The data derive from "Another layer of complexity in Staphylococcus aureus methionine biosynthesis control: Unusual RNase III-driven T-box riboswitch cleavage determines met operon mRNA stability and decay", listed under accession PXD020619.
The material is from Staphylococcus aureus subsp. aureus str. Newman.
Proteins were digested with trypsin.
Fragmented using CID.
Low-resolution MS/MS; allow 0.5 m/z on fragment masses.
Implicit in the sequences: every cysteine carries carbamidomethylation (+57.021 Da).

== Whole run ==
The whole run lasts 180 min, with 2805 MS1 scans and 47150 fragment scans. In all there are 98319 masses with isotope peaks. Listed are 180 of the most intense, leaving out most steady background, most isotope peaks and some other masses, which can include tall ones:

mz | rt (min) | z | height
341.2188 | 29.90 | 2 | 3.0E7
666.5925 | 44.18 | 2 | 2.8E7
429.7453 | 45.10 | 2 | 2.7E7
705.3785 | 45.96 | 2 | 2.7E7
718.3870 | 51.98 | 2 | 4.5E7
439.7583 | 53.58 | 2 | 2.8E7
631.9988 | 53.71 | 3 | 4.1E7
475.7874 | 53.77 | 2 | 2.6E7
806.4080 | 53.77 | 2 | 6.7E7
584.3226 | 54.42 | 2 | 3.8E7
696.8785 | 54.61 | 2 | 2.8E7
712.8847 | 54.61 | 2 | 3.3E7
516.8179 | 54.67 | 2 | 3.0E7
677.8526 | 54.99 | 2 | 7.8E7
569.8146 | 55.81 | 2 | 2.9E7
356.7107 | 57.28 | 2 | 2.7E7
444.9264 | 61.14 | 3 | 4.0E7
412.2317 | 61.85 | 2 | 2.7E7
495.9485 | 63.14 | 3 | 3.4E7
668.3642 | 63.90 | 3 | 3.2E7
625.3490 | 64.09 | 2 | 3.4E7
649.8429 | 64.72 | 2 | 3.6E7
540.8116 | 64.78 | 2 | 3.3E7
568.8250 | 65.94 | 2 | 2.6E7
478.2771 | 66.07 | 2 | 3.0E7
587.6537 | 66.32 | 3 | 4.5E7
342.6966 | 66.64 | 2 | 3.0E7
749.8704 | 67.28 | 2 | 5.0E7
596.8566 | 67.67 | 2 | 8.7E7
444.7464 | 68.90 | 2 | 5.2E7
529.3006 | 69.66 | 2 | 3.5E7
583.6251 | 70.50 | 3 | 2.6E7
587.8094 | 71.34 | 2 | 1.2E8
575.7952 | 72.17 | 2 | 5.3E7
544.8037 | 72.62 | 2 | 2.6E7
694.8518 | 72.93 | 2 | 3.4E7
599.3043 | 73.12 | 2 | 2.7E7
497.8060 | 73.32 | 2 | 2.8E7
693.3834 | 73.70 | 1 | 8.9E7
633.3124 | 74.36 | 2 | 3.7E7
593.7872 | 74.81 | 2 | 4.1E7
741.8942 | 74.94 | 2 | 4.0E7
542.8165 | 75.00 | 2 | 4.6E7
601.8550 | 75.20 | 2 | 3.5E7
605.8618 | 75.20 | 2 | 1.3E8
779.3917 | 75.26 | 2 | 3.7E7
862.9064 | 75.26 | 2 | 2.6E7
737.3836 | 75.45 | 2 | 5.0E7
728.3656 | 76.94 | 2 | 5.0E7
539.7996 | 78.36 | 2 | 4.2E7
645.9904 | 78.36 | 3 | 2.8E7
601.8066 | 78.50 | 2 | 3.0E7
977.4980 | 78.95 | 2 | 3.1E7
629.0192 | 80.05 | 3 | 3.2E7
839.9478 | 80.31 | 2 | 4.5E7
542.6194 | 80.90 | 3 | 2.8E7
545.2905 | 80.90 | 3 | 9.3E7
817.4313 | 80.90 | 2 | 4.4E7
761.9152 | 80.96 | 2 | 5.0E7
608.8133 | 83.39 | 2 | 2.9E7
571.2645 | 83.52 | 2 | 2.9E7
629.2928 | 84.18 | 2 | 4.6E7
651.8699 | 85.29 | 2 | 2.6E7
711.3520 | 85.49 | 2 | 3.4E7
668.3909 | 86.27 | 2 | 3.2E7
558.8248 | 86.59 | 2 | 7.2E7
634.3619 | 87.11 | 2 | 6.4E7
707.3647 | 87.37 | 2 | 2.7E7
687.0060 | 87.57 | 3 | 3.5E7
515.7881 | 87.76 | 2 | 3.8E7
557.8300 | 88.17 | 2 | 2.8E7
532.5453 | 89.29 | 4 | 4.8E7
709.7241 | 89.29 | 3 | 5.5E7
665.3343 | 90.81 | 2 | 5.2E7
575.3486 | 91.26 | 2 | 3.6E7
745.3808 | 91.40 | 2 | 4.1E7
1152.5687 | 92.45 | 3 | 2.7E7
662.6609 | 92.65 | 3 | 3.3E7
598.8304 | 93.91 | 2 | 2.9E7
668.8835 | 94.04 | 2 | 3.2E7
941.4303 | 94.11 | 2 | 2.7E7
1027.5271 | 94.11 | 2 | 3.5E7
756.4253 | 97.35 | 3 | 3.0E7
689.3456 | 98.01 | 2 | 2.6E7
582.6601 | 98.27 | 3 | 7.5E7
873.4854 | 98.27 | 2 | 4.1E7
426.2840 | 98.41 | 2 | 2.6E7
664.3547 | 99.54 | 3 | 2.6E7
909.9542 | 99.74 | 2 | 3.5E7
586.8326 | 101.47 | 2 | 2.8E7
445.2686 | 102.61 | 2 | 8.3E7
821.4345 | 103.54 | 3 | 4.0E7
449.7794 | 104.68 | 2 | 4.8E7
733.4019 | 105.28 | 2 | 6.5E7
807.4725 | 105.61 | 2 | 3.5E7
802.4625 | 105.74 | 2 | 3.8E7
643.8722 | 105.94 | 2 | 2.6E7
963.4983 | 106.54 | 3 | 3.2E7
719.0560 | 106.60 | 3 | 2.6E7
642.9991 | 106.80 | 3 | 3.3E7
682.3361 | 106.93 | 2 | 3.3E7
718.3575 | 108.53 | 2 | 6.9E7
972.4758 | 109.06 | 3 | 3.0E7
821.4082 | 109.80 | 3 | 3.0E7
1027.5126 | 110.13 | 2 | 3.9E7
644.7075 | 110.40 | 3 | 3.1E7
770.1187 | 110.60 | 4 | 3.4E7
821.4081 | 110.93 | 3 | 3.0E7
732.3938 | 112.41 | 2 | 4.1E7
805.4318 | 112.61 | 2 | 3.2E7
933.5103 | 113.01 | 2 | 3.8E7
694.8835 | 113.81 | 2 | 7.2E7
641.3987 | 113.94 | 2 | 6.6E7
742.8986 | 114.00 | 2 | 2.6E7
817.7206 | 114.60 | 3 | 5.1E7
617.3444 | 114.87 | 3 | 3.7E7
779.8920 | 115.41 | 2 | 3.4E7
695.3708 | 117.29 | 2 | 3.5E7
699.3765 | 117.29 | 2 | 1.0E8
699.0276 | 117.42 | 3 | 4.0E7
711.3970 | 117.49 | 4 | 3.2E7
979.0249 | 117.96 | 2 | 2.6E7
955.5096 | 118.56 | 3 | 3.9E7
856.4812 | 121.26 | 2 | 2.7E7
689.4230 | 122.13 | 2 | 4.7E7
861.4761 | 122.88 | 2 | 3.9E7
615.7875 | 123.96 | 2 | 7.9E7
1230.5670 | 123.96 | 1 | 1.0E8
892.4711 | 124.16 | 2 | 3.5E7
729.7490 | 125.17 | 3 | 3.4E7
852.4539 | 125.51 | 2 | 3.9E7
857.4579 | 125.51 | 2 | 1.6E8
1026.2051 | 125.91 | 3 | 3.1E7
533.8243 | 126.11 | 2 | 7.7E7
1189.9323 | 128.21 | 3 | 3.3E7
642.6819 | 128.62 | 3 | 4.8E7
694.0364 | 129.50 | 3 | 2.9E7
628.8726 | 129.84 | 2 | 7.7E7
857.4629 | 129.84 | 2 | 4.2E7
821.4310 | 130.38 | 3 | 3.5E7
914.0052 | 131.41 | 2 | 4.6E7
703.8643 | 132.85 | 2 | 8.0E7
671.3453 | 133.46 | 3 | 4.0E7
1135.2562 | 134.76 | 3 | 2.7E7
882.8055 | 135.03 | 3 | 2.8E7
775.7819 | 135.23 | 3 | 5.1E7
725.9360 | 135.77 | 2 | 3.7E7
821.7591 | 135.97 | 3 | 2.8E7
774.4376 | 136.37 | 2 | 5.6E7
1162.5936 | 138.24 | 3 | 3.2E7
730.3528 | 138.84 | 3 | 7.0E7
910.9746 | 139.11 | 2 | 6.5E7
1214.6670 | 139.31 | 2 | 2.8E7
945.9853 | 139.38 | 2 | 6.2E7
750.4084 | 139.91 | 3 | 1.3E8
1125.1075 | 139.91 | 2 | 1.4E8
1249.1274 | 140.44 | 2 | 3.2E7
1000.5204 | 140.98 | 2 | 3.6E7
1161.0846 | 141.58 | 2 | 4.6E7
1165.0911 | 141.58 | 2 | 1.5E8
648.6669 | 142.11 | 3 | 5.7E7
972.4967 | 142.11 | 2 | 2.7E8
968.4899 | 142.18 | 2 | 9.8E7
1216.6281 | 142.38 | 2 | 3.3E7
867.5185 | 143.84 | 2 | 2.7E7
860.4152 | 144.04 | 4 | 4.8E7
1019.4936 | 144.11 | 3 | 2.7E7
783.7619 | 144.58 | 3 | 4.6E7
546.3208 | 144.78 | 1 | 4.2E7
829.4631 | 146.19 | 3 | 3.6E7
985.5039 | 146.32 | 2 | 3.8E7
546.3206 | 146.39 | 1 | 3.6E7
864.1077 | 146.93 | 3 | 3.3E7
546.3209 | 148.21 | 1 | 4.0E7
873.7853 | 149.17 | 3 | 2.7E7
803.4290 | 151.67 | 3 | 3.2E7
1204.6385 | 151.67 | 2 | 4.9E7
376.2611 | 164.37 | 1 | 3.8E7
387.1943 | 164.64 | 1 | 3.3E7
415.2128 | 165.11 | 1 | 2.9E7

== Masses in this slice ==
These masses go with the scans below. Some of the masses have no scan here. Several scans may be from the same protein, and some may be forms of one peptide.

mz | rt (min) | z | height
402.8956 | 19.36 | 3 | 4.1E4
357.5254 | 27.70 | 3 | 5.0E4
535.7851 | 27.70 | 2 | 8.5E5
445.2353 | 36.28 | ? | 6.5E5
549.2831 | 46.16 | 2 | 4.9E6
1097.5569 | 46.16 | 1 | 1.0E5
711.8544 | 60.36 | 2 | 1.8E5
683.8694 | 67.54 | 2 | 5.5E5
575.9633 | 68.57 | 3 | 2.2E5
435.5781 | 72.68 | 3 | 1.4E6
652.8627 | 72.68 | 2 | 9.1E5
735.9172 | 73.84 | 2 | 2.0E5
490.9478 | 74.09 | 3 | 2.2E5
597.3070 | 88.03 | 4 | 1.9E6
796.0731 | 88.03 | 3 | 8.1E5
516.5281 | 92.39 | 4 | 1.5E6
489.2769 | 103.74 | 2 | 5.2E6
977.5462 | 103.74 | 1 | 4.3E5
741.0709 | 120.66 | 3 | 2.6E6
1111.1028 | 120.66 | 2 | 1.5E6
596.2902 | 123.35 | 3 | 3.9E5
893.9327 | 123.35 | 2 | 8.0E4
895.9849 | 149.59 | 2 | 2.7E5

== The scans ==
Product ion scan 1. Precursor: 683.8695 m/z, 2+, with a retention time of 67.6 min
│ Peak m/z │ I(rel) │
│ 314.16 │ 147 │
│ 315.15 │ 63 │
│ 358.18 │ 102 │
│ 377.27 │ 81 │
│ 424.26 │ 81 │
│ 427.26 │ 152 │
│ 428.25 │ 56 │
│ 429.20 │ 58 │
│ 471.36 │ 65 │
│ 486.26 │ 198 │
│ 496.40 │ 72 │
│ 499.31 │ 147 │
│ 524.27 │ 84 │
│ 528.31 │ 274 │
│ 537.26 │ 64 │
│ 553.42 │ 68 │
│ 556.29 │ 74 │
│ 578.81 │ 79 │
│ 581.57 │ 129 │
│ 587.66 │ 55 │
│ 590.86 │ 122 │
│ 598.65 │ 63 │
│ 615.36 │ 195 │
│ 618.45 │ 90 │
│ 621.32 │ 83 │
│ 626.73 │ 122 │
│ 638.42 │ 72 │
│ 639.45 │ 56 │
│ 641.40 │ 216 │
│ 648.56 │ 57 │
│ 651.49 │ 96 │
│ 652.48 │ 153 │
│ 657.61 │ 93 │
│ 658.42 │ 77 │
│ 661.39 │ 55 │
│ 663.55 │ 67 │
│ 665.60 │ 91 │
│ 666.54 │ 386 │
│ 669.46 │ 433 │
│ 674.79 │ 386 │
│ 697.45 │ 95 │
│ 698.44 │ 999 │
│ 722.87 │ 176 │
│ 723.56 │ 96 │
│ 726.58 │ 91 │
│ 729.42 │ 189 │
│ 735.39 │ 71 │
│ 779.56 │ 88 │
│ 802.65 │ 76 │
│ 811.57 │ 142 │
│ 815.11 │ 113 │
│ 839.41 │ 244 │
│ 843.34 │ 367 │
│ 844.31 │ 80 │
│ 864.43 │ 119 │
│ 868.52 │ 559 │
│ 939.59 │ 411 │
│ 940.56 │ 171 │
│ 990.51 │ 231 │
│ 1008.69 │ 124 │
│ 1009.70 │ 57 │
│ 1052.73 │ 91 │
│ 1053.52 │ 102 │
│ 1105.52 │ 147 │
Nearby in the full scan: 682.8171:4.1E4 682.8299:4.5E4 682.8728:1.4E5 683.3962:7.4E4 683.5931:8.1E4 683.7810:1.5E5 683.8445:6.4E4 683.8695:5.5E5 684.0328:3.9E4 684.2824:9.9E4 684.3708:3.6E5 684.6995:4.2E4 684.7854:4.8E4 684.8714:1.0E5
Labelled peaks: y6 (698.44); y8 (868.52); b7 (669.46); y9 (939.59); p-H2O²⁺ (674.79); y4 (528.31); b9 (839.41); y5 (641.40); b7-NH3 (652.48); y3 (427.26); b5 (499.31); y7 (811.57); y11²⁺ (590.86); b7-H2O (651.49); y10 (1052.73); b8 (726.58); b6 (556.29); a5 (471.36); b3 (315.15); y12²⁺ (648.56); b4 (428.25)
Plausible peptides:
1. ADQIAGIGITNQR(+10), 99%

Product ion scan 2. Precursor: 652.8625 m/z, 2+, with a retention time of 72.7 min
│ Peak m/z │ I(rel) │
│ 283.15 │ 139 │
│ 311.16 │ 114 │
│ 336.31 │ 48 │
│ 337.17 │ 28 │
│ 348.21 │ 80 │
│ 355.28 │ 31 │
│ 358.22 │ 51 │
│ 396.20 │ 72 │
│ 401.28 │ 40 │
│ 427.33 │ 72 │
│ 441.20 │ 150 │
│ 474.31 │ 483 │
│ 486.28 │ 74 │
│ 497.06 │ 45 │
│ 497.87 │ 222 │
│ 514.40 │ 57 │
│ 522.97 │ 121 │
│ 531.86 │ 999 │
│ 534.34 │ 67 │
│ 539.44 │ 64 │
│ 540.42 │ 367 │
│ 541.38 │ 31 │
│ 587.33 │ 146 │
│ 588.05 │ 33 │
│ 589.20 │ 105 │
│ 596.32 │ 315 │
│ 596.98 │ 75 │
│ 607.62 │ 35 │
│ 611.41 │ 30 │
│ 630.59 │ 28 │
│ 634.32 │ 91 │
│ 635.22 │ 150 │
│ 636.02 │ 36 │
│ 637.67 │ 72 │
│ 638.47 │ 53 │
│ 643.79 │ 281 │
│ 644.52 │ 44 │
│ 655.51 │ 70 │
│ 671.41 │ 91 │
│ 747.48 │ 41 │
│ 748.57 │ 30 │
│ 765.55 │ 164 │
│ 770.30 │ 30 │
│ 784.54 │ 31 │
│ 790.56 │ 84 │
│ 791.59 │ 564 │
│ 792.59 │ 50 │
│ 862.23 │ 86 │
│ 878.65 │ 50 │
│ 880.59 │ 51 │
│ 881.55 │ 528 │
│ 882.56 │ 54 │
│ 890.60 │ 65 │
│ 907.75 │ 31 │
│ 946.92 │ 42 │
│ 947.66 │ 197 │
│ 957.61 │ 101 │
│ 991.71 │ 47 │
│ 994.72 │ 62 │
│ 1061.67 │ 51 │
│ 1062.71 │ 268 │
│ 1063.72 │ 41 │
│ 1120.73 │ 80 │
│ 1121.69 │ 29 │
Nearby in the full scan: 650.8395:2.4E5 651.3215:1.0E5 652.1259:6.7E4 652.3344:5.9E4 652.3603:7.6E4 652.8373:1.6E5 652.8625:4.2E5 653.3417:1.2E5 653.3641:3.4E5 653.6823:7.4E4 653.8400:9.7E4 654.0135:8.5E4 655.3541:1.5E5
Labelled peaks: y9²⁺ (531.86); y6 (791.59); y8²⁺ (474.31); y4 (540.42); y10²⁺ (596.32); p-H2O²⁺ (643.79); y9 (1062.71); y8 (947.66); b7 (765.55); y9-H2O²⁺ (522.97); b10 (1120.73); y3 (427.33); y5 (655.51); y7 (890.60); b5 (514.40); b3 (358.22); b8 (878.65); y6 13C (792.59); b9 (991.71); b7-H2O (747.48); y9 13C (1063.72); y4 13C (541.38); b10 13C (1121.69)
Plausible peptides:
1. IEDGVK(+8)DILER(+10), 99%

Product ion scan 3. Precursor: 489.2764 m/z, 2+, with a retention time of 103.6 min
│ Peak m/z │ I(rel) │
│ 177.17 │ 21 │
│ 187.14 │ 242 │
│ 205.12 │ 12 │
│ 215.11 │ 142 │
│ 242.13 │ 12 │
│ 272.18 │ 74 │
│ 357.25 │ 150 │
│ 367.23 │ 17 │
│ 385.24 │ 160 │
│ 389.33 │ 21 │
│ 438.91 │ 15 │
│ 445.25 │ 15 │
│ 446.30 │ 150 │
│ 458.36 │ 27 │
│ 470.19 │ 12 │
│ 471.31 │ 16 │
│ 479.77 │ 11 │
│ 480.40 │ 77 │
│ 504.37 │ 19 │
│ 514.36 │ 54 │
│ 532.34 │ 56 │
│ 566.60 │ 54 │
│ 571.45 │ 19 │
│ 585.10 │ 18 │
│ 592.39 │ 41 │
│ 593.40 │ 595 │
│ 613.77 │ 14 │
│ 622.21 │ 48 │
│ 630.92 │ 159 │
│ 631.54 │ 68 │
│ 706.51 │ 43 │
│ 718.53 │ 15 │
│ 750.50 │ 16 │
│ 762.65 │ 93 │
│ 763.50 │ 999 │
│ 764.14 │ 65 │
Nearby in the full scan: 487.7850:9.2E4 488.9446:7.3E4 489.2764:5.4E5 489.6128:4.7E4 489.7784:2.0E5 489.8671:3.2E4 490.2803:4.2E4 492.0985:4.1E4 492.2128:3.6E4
Labelled peaks: y7 (763.50); y5 (593.40); a2 (187.14); b4 (385.24); a4 (357.25); y4 (446.30); b2 (215.11); p-H2O²⁺ (480.40); b3 (272.18); b5 (532.34); b5-H2O (514.36); y6 (706.51); y3 (389.33)
Plausible peptides:
1. TIGIFGFGR(+10), 99%

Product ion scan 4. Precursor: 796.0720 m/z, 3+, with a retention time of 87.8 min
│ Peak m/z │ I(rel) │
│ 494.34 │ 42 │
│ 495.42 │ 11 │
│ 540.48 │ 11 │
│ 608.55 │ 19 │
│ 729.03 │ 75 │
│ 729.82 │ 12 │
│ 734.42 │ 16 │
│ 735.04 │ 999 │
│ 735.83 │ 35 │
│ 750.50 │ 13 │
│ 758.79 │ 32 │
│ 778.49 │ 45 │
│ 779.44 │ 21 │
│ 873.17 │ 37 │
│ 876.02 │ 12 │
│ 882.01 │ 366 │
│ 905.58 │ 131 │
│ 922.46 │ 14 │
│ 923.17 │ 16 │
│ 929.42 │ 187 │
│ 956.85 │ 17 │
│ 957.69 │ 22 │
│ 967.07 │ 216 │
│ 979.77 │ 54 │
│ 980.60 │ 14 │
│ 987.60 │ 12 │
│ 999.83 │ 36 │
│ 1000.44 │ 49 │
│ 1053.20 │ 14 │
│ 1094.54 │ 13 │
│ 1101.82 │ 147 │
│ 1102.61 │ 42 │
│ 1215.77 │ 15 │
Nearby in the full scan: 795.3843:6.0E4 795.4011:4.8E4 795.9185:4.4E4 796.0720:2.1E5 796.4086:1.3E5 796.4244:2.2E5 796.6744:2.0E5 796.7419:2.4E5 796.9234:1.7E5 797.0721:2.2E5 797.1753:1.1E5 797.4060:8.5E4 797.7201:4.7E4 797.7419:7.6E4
Labelled peaks: y18³⁺ (735.04); y18²⁺ (1101.82); y16²⁺ (979.77); y8²⁺ (494.34); y14²⁺ (873.17)
Plausible peptides:
1. LAPFNVTLQHYDPINQQDHK(+8), 90%

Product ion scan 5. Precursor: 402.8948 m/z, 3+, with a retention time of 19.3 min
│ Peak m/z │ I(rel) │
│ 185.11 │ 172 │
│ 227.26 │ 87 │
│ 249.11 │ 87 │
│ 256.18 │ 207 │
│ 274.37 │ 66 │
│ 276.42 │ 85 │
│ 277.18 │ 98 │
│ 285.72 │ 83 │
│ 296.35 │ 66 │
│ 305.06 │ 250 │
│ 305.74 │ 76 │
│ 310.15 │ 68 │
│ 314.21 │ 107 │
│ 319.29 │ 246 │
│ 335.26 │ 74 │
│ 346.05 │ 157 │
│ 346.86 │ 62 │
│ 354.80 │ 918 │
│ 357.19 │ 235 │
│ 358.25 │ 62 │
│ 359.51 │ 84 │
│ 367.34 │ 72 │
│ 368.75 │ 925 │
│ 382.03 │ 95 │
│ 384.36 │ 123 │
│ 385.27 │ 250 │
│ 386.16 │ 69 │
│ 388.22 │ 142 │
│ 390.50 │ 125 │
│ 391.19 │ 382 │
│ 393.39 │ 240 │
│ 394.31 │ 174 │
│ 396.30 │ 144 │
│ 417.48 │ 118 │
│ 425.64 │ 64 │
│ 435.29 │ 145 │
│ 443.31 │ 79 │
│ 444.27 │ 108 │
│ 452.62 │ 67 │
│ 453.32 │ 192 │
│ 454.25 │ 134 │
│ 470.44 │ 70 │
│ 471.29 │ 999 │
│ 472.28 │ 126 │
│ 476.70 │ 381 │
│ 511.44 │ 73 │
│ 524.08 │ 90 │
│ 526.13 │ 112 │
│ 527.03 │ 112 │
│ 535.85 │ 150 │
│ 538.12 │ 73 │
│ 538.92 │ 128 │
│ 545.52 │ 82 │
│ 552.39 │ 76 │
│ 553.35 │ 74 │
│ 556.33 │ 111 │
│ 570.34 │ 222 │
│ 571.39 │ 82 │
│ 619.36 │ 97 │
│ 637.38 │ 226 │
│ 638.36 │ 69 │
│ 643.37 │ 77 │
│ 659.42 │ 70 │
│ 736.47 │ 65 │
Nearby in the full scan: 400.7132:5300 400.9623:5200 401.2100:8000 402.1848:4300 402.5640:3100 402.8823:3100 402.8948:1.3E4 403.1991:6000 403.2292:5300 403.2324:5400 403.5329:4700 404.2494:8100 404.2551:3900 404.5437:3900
Labelled peaks: y4 (471.29); b6²⁺ (368.75); b8²⁺ (476.70); b5²⁺ (319.29); y3 (357.19); b5 (637.38); y5 (570.34); y2 (256.18); y1 (185.11); y9²⁺ (535.85); y4 13C (472.28); b5-H2O (619.36); y5²⁺ (285.72); y5 13C (571.39); b5 13C (638.36); b5-H2O²⁺ (310.15); b6 (736.47); y3 13C (358.25)
Plausible peptides:
1. K(+8)HSYLVNTAR(+10), 99%

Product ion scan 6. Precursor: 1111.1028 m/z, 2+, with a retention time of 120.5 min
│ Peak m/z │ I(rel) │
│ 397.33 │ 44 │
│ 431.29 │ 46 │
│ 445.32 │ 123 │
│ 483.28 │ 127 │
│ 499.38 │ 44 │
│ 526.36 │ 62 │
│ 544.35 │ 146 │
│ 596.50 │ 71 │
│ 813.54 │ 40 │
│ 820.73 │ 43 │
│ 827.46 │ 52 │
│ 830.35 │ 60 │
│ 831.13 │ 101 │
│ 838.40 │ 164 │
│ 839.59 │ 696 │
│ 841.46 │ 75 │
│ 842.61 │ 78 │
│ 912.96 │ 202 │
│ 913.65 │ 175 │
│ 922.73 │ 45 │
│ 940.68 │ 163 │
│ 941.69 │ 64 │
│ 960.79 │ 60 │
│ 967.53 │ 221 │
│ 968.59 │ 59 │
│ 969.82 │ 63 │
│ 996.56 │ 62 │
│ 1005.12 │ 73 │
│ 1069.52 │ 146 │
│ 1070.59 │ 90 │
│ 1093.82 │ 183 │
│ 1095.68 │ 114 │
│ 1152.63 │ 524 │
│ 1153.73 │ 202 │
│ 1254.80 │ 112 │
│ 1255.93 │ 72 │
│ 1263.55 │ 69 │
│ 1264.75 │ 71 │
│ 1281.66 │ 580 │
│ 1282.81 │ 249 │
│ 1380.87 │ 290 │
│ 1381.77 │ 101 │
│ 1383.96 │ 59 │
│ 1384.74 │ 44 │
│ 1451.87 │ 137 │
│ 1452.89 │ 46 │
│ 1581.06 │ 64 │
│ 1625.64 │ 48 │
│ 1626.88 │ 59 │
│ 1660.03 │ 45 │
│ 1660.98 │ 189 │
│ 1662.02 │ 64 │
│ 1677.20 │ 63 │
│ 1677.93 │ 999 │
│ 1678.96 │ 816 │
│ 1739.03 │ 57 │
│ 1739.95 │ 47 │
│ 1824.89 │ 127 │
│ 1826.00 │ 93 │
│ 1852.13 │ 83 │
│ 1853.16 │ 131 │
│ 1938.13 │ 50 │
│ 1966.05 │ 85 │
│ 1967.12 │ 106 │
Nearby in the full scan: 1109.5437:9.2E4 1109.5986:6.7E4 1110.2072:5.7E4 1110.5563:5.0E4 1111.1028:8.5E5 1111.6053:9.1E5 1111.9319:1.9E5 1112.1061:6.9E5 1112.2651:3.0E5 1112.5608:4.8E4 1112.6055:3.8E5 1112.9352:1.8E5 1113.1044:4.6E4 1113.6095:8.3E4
Labelled peaks: y15 (1677.93); y15 13C (1678.96); y15²⁺ (839.59); y11 (1281.66); y10 (1152.63); y12 (1380.87); y11 13C (1282.81); y8 (967.53); y16²⁺ (912.96); y10 13C (1153.73); y15-NH3 (1660.98); y7 (838.40); b9 (940.68); b5 (544.35); b10 (1069.52); y13 (1451.87); y4 (483.28); y16 (1824.89); y9 (1095.68); b12 (1254.80); b18 13C (1967.12); y12 13C (1381.77); y16 13C (1826.00); b10 13C (1070.59); b18 (1966.05); b17 (1852.13); b8 (841.46); y18²⁺ (1005.12); b12 13C (1255.93); y11-NH3 (1264.75); y5 (596.50); y11-H2O (1263.55); b9 13C (941.69); y15-NH3 13C (1662.02); y17²⁺ (969.82); b5-H2O (526.36); b13 (1383.96); y8 13C (968.59); b16 (1739.03); b15 (1625.64); b16 13C (1739.95); y13 13C (1452.89); y15-H2O (1660.03); b9-H2O (922.73); b4 (397.33); a8 (813.54)
Plausible peptides:
1. IVALFPEAVEGQENQLLNTK(+8), 99%

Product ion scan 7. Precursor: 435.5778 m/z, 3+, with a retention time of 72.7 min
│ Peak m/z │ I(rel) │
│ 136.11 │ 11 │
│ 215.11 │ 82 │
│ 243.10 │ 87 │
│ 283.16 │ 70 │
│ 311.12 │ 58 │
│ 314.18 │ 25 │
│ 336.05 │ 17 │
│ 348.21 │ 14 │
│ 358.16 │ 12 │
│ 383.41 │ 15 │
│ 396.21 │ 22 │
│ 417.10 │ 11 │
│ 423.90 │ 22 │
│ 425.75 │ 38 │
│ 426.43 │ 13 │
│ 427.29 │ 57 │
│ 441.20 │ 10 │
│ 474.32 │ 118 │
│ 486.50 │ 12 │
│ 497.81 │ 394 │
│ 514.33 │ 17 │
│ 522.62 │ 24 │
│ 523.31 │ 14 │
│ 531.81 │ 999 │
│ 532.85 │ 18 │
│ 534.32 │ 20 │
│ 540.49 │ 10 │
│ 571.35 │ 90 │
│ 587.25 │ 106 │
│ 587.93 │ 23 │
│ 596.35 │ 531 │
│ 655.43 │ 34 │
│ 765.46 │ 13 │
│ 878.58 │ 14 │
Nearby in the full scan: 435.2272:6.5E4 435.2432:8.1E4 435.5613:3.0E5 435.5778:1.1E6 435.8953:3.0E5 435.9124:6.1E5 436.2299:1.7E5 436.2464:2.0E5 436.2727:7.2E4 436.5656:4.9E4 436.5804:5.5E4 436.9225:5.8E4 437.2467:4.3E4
Same neutral mass as scan 2, in a different charge state and at about the same time. The peaks in common include scan 2's b3, b5, b7, y3, y5, y8²⁺, y9²⁺ and y10²⁺.
Labelled peaks: y9²⁺ (531.81); y10²⁺ (596.35); y8²⁺ (474.32); y10-H2O²⁺ (587.25); b2 (243.10); a2 (215.11); y3 (427.29); y5 (655.43); y2 (314.18); y6²⁺ (396.21); b5 (514.33); b7 (765.46); b3 (358.16)
Plausible peptides:
1. IEDGVK(+8)DILER(+10), 99%

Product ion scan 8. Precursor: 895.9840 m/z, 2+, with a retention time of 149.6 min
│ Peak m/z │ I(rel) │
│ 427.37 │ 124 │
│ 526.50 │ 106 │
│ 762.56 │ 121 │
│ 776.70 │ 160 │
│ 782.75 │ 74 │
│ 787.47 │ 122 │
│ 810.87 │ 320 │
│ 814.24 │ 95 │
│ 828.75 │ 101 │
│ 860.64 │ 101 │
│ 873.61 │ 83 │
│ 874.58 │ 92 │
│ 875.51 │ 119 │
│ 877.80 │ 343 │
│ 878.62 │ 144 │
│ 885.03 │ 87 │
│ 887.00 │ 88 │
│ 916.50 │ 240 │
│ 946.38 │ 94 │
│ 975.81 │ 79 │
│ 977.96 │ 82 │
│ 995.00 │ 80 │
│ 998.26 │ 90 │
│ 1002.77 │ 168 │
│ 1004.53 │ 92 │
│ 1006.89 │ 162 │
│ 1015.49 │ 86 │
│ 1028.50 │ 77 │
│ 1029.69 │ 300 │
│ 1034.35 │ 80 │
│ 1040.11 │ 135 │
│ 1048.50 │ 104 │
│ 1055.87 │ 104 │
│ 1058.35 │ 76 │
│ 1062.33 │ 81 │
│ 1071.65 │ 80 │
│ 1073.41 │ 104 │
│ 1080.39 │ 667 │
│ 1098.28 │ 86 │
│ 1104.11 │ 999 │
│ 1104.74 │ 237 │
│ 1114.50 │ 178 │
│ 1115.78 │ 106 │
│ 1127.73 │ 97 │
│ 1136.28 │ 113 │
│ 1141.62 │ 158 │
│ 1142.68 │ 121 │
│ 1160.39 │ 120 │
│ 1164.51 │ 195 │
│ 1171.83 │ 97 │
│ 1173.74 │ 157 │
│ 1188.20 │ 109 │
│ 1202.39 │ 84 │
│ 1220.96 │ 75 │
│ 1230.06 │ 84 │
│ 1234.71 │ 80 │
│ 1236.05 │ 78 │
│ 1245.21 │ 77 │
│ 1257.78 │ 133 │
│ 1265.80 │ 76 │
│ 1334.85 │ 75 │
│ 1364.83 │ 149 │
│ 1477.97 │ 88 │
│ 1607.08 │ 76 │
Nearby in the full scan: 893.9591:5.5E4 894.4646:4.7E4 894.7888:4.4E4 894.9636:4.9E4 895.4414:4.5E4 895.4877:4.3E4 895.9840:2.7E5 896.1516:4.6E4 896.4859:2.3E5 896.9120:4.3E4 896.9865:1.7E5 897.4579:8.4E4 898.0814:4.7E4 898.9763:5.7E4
Labelled peaks: y8 (1029.69); y7 (916.50); b12 (1364.83); y10 (1257.78); y3 (427.37); y6 (787.47); b7 (762.56); b8 (875.51); y4 (526.50); b9 (1004.53); p-H2O²⁺ (887.00); b13 (1477.97); b14 (1607.08); b11 (1265.80)
Plausible peptides:
1. SAYLVDLLENFVLER(+10), 99%

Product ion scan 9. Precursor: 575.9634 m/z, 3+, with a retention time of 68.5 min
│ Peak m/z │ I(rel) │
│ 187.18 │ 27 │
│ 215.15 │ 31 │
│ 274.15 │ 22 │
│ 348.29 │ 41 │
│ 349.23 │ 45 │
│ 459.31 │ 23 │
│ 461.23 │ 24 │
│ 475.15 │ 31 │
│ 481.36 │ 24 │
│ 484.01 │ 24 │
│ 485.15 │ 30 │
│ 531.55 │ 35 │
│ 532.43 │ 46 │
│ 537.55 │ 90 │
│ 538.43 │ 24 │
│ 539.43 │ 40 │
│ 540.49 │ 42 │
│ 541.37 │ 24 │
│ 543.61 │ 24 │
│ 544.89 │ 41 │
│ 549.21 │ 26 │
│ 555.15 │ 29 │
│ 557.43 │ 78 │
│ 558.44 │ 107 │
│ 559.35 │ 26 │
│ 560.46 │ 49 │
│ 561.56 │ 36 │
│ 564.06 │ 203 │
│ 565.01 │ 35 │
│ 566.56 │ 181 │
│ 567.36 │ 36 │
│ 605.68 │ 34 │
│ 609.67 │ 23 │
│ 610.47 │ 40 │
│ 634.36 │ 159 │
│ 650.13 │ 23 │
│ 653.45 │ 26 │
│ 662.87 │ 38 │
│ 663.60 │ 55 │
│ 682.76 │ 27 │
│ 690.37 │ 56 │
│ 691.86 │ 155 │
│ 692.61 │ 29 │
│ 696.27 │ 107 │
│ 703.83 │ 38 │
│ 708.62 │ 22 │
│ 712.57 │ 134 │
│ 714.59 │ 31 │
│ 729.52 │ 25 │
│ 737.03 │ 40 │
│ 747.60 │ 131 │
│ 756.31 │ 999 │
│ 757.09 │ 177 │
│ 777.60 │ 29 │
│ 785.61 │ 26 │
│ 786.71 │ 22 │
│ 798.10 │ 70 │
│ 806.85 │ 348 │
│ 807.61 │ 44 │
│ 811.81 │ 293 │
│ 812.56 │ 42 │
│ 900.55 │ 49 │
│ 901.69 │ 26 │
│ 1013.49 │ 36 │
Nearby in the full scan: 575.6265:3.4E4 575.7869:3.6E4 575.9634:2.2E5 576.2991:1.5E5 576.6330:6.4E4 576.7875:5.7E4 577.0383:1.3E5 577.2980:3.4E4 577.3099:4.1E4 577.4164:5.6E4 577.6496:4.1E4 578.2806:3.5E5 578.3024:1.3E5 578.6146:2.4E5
Labelled peaks: y12²⁺ (756.31); y13²⁺ (806.85); y10²⁺ (634.36); y11²⁺ (691.86); y12-H2O²⁺ (747.60); b12²⁺ (737.03); y5 (610.47); b2 (215.15); a2 (187.18); y4 (481.36); b4 (459.31)
Plausible peptides:
1. LTEDER(+10)NTFEQVVK(+8), 99%

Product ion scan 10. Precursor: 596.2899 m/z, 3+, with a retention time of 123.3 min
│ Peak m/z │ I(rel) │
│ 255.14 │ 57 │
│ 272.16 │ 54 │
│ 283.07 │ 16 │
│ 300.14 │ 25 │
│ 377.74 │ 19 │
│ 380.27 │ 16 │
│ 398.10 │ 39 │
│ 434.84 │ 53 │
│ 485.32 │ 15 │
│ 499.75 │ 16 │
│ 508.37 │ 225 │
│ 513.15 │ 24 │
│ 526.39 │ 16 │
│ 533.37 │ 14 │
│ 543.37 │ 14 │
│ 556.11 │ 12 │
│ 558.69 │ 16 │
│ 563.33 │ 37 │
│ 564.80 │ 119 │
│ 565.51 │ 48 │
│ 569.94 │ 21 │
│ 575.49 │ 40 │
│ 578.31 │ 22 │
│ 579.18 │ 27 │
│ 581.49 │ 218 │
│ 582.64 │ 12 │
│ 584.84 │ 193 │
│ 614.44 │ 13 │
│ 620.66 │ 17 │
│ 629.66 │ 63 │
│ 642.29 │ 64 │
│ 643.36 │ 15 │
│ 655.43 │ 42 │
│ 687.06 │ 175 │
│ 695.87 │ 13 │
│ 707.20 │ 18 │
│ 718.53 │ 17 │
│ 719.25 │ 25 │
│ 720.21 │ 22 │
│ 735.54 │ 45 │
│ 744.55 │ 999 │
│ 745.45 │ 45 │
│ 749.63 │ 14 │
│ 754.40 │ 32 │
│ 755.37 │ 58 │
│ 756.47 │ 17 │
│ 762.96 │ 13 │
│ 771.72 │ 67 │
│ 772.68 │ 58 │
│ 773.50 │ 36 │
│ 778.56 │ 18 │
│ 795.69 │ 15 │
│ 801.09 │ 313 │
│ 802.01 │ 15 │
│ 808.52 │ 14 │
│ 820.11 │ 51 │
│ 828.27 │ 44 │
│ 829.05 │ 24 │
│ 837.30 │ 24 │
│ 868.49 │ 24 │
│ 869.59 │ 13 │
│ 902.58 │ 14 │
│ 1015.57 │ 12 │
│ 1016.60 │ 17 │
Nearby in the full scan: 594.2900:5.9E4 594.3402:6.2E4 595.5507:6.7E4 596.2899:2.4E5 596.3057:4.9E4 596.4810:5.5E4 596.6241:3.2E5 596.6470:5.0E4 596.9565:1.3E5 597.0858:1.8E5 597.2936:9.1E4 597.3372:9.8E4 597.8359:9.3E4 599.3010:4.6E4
Labelled peaks: y12²⁺ (744.55); y13²⁺ (801.09); y11²⁺ (687.06); y9²⁺ (564.80); a2 (272.16); y7²⁺ (434.84); y5 (655.43); b2 (300.14); y7 (868.49); y7 13C (869.59)
Plausible peptides:
1. WLDDELFNVEHFSK(+8), 99%

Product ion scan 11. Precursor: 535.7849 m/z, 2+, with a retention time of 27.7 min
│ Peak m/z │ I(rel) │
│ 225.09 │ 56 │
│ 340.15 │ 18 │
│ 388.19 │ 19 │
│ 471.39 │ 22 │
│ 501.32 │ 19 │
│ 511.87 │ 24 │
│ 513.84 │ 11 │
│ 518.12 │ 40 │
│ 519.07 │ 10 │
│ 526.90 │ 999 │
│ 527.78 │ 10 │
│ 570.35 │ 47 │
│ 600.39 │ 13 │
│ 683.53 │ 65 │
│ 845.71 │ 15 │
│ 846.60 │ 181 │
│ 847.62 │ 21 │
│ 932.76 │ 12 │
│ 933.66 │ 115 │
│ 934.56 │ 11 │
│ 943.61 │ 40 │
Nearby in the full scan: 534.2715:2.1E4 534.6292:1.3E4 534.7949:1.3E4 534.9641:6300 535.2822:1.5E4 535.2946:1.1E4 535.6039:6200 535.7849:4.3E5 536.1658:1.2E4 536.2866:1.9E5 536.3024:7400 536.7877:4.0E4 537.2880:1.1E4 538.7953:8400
Against scan 5, the neutral mass is about 136.11 Da lighter. Shared peaks include scan 5's y4 and y5. Moved by the same mass: that scan's b5 to 501.32 (b4 here), b6 to 600.39 (b5 here).
Labelled peaks: p-H2O²⁺ (526.90); y7 (846.60); y8 (933.66); y6 (683.53); b2 (225.09); y5 (570.35); y4 (471.39); y7 13C (847.62); b4 (501.32); b5 (600.39); y8 13C (934.56)
Plausible peptides:
1. HSYLVNTAR(+10), 99%

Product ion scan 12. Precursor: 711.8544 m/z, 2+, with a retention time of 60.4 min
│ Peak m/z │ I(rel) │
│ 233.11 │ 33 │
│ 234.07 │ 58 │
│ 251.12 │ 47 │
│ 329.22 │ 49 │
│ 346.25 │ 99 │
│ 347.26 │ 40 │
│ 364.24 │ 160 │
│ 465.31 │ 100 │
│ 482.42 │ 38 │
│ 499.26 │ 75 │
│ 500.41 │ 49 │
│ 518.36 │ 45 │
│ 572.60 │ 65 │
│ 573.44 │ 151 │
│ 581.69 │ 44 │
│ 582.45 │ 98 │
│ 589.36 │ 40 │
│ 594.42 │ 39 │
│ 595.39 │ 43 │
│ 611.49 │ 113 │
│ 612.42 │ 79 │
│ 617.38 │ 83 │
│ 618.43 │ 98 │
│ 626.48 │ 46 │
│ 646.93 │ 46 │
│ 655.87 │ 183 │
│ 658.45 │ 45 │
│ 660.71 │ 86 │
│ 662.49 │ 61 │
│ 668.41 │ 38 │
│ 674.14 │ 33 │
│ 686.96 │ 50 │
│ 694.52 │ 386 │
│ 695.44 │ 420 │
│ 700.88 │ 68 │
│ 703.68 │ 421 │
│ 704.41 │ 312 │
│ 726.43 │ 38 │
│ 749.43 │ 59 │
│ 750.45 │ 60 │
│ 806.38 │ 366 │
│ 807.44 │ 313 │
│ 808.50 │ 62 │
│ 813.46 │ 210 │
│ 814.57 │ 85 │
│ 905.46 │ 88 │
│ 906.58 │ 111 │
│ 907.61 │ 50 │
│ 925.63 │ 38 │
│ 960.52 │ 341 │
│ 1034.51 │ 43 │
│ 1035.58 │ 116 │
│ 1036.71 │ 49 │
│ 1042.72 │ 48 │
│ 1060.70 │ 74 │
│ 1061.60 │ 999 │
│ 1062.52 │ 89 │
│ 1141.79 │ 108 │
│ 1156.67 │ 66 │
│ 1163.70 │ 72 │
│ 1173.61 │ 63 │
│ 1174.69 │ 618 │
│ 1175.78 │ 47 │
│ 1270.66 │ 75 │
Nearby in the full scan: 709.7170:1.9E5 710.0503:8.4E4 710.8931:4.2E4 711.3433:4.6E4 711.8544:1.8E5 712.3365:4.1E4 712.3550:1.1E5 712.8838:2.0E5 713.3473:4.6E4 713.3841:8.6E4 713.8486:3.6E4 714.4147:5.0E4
Labelled peaks: p-NH3²⁺ (703.68); y7 (806.38); b8-H2O (906.58); y8 (905.46); b5 (617.38); y4 (499.26); y5 (662.49); y6 (749.43); b8-H2O 13C (907.61); b4 (518.36); y9 (1034.51); a5 (589.36); a2 (233.11)
Plausible peptides:
1. IFQEVGSYSEQK(+8), 99%

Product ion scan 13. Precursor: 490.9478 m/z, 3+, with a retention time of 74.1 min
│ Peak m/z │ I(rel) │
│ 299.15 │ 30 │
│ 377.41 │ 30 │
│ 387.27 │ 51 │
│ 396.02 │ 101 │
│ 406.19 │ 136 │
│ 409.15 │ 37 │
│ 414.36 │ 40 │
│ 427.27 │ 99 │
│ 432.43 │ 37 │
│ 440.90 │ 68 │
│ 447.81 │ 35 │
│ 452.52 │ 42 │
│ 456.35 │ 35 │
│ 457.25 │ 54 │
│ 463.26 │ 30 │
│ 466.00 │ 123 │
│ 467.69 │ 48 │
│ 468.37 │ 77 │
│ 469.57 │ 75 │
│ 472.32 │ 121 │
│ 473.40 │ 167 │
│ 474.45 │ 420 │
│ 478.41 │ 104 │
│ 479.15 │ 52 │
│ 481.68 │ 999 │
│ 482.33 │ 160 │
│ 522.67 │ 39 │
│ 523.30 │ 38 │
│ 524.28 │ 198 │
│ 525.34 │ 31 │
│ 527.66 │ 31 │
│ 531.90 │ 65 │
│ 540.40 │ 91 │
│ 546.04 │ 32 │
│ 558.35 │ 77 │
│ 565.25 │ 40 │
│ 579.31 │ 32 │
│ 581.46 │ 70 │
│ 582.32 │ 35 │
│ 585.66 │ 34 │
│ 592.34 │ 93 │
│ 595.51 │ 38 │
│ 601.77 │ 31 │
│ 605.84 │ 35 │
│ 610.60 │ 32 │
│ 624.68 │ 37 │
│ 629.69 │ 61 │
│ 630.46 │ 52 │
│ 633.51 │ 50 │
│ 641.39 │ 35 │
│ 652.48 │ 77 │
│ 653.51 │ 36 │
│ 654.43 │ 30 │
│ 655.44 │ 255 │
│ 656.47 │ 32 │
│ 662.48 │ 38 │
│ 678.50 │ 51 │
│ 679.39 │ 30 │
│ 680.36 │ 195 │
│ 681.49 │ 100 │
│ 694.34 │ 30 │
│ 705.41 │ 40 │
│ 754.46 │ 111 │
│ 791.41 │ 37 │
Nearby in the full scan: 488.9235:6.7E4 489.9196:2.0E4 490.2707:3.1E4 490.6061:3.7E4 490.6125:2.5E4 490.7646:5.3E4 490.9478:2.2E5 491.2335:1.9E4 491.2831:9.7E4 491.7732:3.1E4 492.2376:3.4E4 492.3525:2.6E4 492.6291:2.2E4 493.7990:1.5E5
Compared with scan 7, this peptide measures about 166.11 Da heavier. Recurring here: scan 7's y3, y5 and y8²⁺. Moved by the same mass: that scan's b3 to 524.28 (b4 here), b5 to 680.36 (b6 here).
Labelled peaks: y8²⁺ (474.45); y5 (655.44); b4 (524.28); b6 (680.36); b6 13C (681.49); y3 (427.27); y4 (540.40); y5 13C (656.47); b4 13C (525.34)
Plausible peptides:
1. R(+10)IEDGVK(+8)DILER(+10), 99%

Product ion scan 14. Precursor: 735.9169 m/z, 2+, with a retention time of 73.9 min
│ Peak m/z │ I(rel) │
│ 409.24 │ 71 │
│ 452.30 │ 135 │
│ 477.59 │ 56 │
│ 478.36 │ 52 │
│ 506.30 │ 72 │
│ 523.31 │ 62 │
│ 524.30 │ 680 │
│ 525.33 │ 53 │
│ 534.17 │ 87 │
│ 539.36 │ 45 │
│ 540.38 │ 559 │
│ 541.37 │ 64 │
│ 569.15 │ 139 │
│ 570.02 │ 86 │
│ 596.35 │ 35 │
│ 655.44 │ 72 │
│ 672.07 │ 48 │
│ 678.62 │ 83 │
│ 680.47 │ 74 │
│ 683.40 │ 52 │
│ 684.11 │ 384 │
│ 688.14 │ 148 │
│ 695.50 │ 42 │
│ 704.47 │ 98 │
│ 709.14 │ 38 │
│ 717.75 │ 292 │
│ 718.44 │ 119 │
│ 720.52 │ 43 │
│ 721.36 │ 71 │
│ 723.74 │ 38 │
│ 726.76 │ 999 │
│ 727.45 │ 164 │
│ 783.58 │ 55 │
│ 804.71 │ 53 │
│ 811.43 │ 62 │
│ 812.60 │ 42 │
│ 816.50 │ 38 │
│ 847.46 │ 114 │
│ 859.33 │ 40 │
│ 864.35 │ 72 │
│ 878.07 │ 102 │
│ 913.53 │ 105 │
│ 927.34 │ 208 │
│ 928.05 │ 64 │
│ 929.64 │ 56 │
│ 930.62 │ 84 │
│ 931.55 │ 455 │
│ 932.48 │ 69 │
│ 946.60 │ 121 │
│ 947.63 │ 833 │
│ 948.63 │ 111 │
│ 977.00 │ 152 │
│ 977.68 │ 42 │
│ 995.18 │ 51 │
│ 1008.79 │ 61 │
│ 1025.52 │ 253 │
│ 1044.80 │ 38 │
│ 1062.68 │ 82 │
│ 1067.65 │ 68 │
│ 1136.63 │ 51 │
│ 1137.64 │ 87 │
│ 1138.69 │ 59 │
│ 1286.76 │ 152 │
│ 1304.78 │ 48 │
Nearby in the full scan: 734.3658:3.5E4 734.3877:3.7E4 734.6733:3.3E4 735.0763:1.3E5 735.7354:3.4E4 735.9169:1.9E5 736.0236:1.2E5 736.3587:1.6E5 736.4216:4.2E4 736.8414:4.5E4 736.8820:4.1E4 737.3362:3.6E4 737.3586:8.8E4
The same neutral mass as scan 13, at another charge and at about the same time. Shared peaks include that scan's b4, b6, y4 and y5.
Labelled peaks: p-H2O²⁺ (726.76); y8 (947.63); b4 (524.30); y4 (540.38); b8 (931.55); b11 (1286.76); y8 13C (948.63); b8-H2O (913.53); y8-NH3 (930.62); y9 (1062.68); b6 (680.47); y5 (655.44); b4-H2O (506.30); b8 13C (932.48); y4 13C (541.37); y8-H2O (929.64); b4 13C (525.33); y11 (1304.78); b7 (816.50); y10²⁺ (596.35)
Plausible peptides:
1. R(+10)IEDGVK(+8)DILER(+10), 99%

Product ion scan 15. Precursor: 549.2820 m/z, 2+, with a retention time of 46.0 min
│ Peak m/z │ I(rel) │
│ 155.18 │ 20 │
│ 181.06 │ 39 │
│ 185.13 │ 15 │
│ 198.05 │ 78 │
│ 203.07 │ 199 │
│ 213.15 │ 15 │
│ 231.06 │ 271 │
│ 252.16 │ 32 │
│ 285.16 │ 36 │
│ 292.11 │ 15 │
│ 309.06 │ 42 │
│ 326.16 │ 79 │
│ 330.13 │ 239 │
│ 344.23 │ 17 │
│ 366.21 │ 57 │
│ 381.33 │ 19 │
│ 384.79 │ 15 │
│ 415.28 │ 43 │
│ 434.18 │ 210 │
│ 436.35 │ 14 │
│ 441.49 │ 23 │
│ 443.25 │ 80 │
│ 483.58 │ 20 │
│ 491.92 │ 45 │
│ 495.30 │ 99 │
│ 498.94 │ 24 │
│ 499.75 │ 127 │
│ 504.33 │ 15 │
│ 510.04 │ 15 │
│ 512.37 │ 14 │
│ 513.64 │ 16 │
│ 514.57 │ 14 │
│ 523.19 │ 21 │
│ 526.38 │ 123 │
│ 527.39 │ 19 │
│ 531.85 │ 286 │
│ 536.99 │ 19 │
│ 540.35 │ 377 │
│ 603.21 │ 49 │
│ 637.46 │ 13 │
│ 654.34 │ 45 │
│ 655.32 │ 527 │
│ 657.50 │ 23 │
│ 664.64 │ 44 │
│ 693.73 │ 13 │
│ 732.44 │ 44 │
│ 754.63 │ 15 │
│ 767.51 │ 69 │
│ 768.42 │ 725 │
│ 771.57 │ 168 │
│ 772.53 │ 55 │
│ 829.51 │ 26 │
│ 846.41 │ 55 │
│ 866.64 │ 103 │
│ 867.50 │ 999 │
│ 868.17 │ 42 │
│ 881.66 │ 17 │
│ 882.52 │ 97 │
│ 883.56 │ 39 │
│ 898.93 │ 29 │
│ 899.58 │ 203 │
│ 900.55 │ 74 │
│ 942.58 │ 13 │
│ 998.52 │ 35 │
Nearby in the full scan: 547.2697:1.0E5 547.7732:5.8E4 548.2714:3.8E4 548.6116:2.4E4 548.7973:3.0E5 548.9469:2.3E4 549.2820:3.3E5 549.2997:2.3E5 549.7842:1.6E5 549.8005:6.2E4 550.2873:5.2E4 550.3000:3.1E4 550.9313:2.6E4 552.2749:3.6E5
Labelled peaks: y7 (867.50); y6 (768.42); y5 (655.32); p-H2O²⁺ (540.35); b2 (231.06); b3 (330.13); y7²⁺ (434.18); a2 (203.07); y8²⁺ (499.75); y4 (495.30); b4 (443.25); y3 (366.21); b7 (846.41); b5 (603.21); b6 (732.44); a4 (415.28); y8 (998.52); y2 (252.16); b7-NH3 (829.51)
Plausible peptides:
1. VMVICENPK(+8), 99%

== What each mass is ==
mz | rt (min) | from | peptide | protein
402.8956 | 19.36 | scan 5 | K(+8)HSYLVNTAR(+10) | Formate dehydrogenase (A0A0H3KDH5)
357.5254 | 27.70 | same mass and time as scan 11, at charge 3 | HSYLVNTAR(+10) | Formate dehydrogenase (A0A0H3KDH5)
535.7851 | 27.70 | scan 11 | HSYLVNTAR(+10) | Formate dehydrogenase (A0A0H3KDH5)
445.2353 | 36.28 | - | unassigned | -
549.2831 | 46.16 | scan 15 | VMVICENPK(+8) | rpmJ
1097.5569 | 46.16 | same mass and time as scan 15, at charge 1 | VMVICENPK(+8) | rpmJ
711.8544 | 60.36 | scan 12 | IFQEVGSYSEQK(+8) | addB
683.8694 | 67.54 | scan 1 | ADQIAGIGITNQR(+10) | glpK
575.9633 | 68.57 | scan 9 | LTEDER(+10)NTFEQVVK(+8) | addB
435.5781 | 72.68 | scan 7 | IEDGVK(+8)DILER(+10) | Formate dehydrogenase (A0A0H3KDH5)
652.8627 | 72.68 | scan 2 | IEDGVK(+8)DILER(+10) | Formate dehydrogenase (A0A0H3KDH5)
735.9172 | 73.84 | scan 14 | R(+10)IEDGVK(+8)DILER(+10) | Formate dehydrogenase (A0A0H3KDH5)
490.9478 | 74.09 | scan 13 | R(+10)IEDGVK(+8)DILER(+10) | Formate dehydrogenase (A0A0H3KDH5)
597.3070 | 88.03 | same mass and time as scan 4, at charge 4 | LAPFNVTLQHYDPINQQDHK(+8) | Formate dehydrogenase (A0A0H3KDH5)
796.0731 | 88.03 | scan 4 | LAPFNVTLQHYDPINQQDHK(+8) | Formate dehydrogenase (A0A0H3KDH5)
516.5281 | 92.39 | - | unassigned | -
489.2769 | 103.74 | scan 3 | TIGIFGFGR(+10) | Formate dehydrogenase (A0A0H3KDH5)
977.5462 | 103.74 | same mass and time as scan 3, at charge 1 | TIGIFGFGR(+10) | Formate dehydrogenase (A0A0H3KDH5)
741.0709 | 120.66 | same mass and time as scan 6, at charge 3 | IVALFPEAVEGQENQLLNTK(+8) | Formate dehydrogenase (A0A0H3KDH5)
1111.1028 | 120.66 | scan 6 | IVALFPEAVEGQENQLLNTK(+8) | Formate dehydrogenase (A0A0H3KDH5)
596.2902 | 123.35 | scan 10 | WLDDELFNVEHFSK(+8) | addB
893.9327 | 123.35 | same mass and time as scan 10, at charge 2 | WLDDELFNVEHFSK(+8) | addB
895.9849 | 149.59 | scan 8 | SAYLVDLLENFVLER(+10) | addB

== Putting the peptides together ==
- Scans 2, 3, 4, 5, 6, 7, 11, 13 and 14: 7 peptides of Formate dehydrogenase (NWMN_0121, A0A0H3KDH5). These scans cover residues 3-22, 158-166, 175-194, 235-244 and 303-314 of its 341 residues.
- Scans 8, 9, 10 and 12: 4 peptides of ATP-dependent helicase/deoxyribonuclease subunit B (addB, A6QFH7). These scans cover residues 75-86, 406-420, 427-440 and 448-461 of its 1158 residues.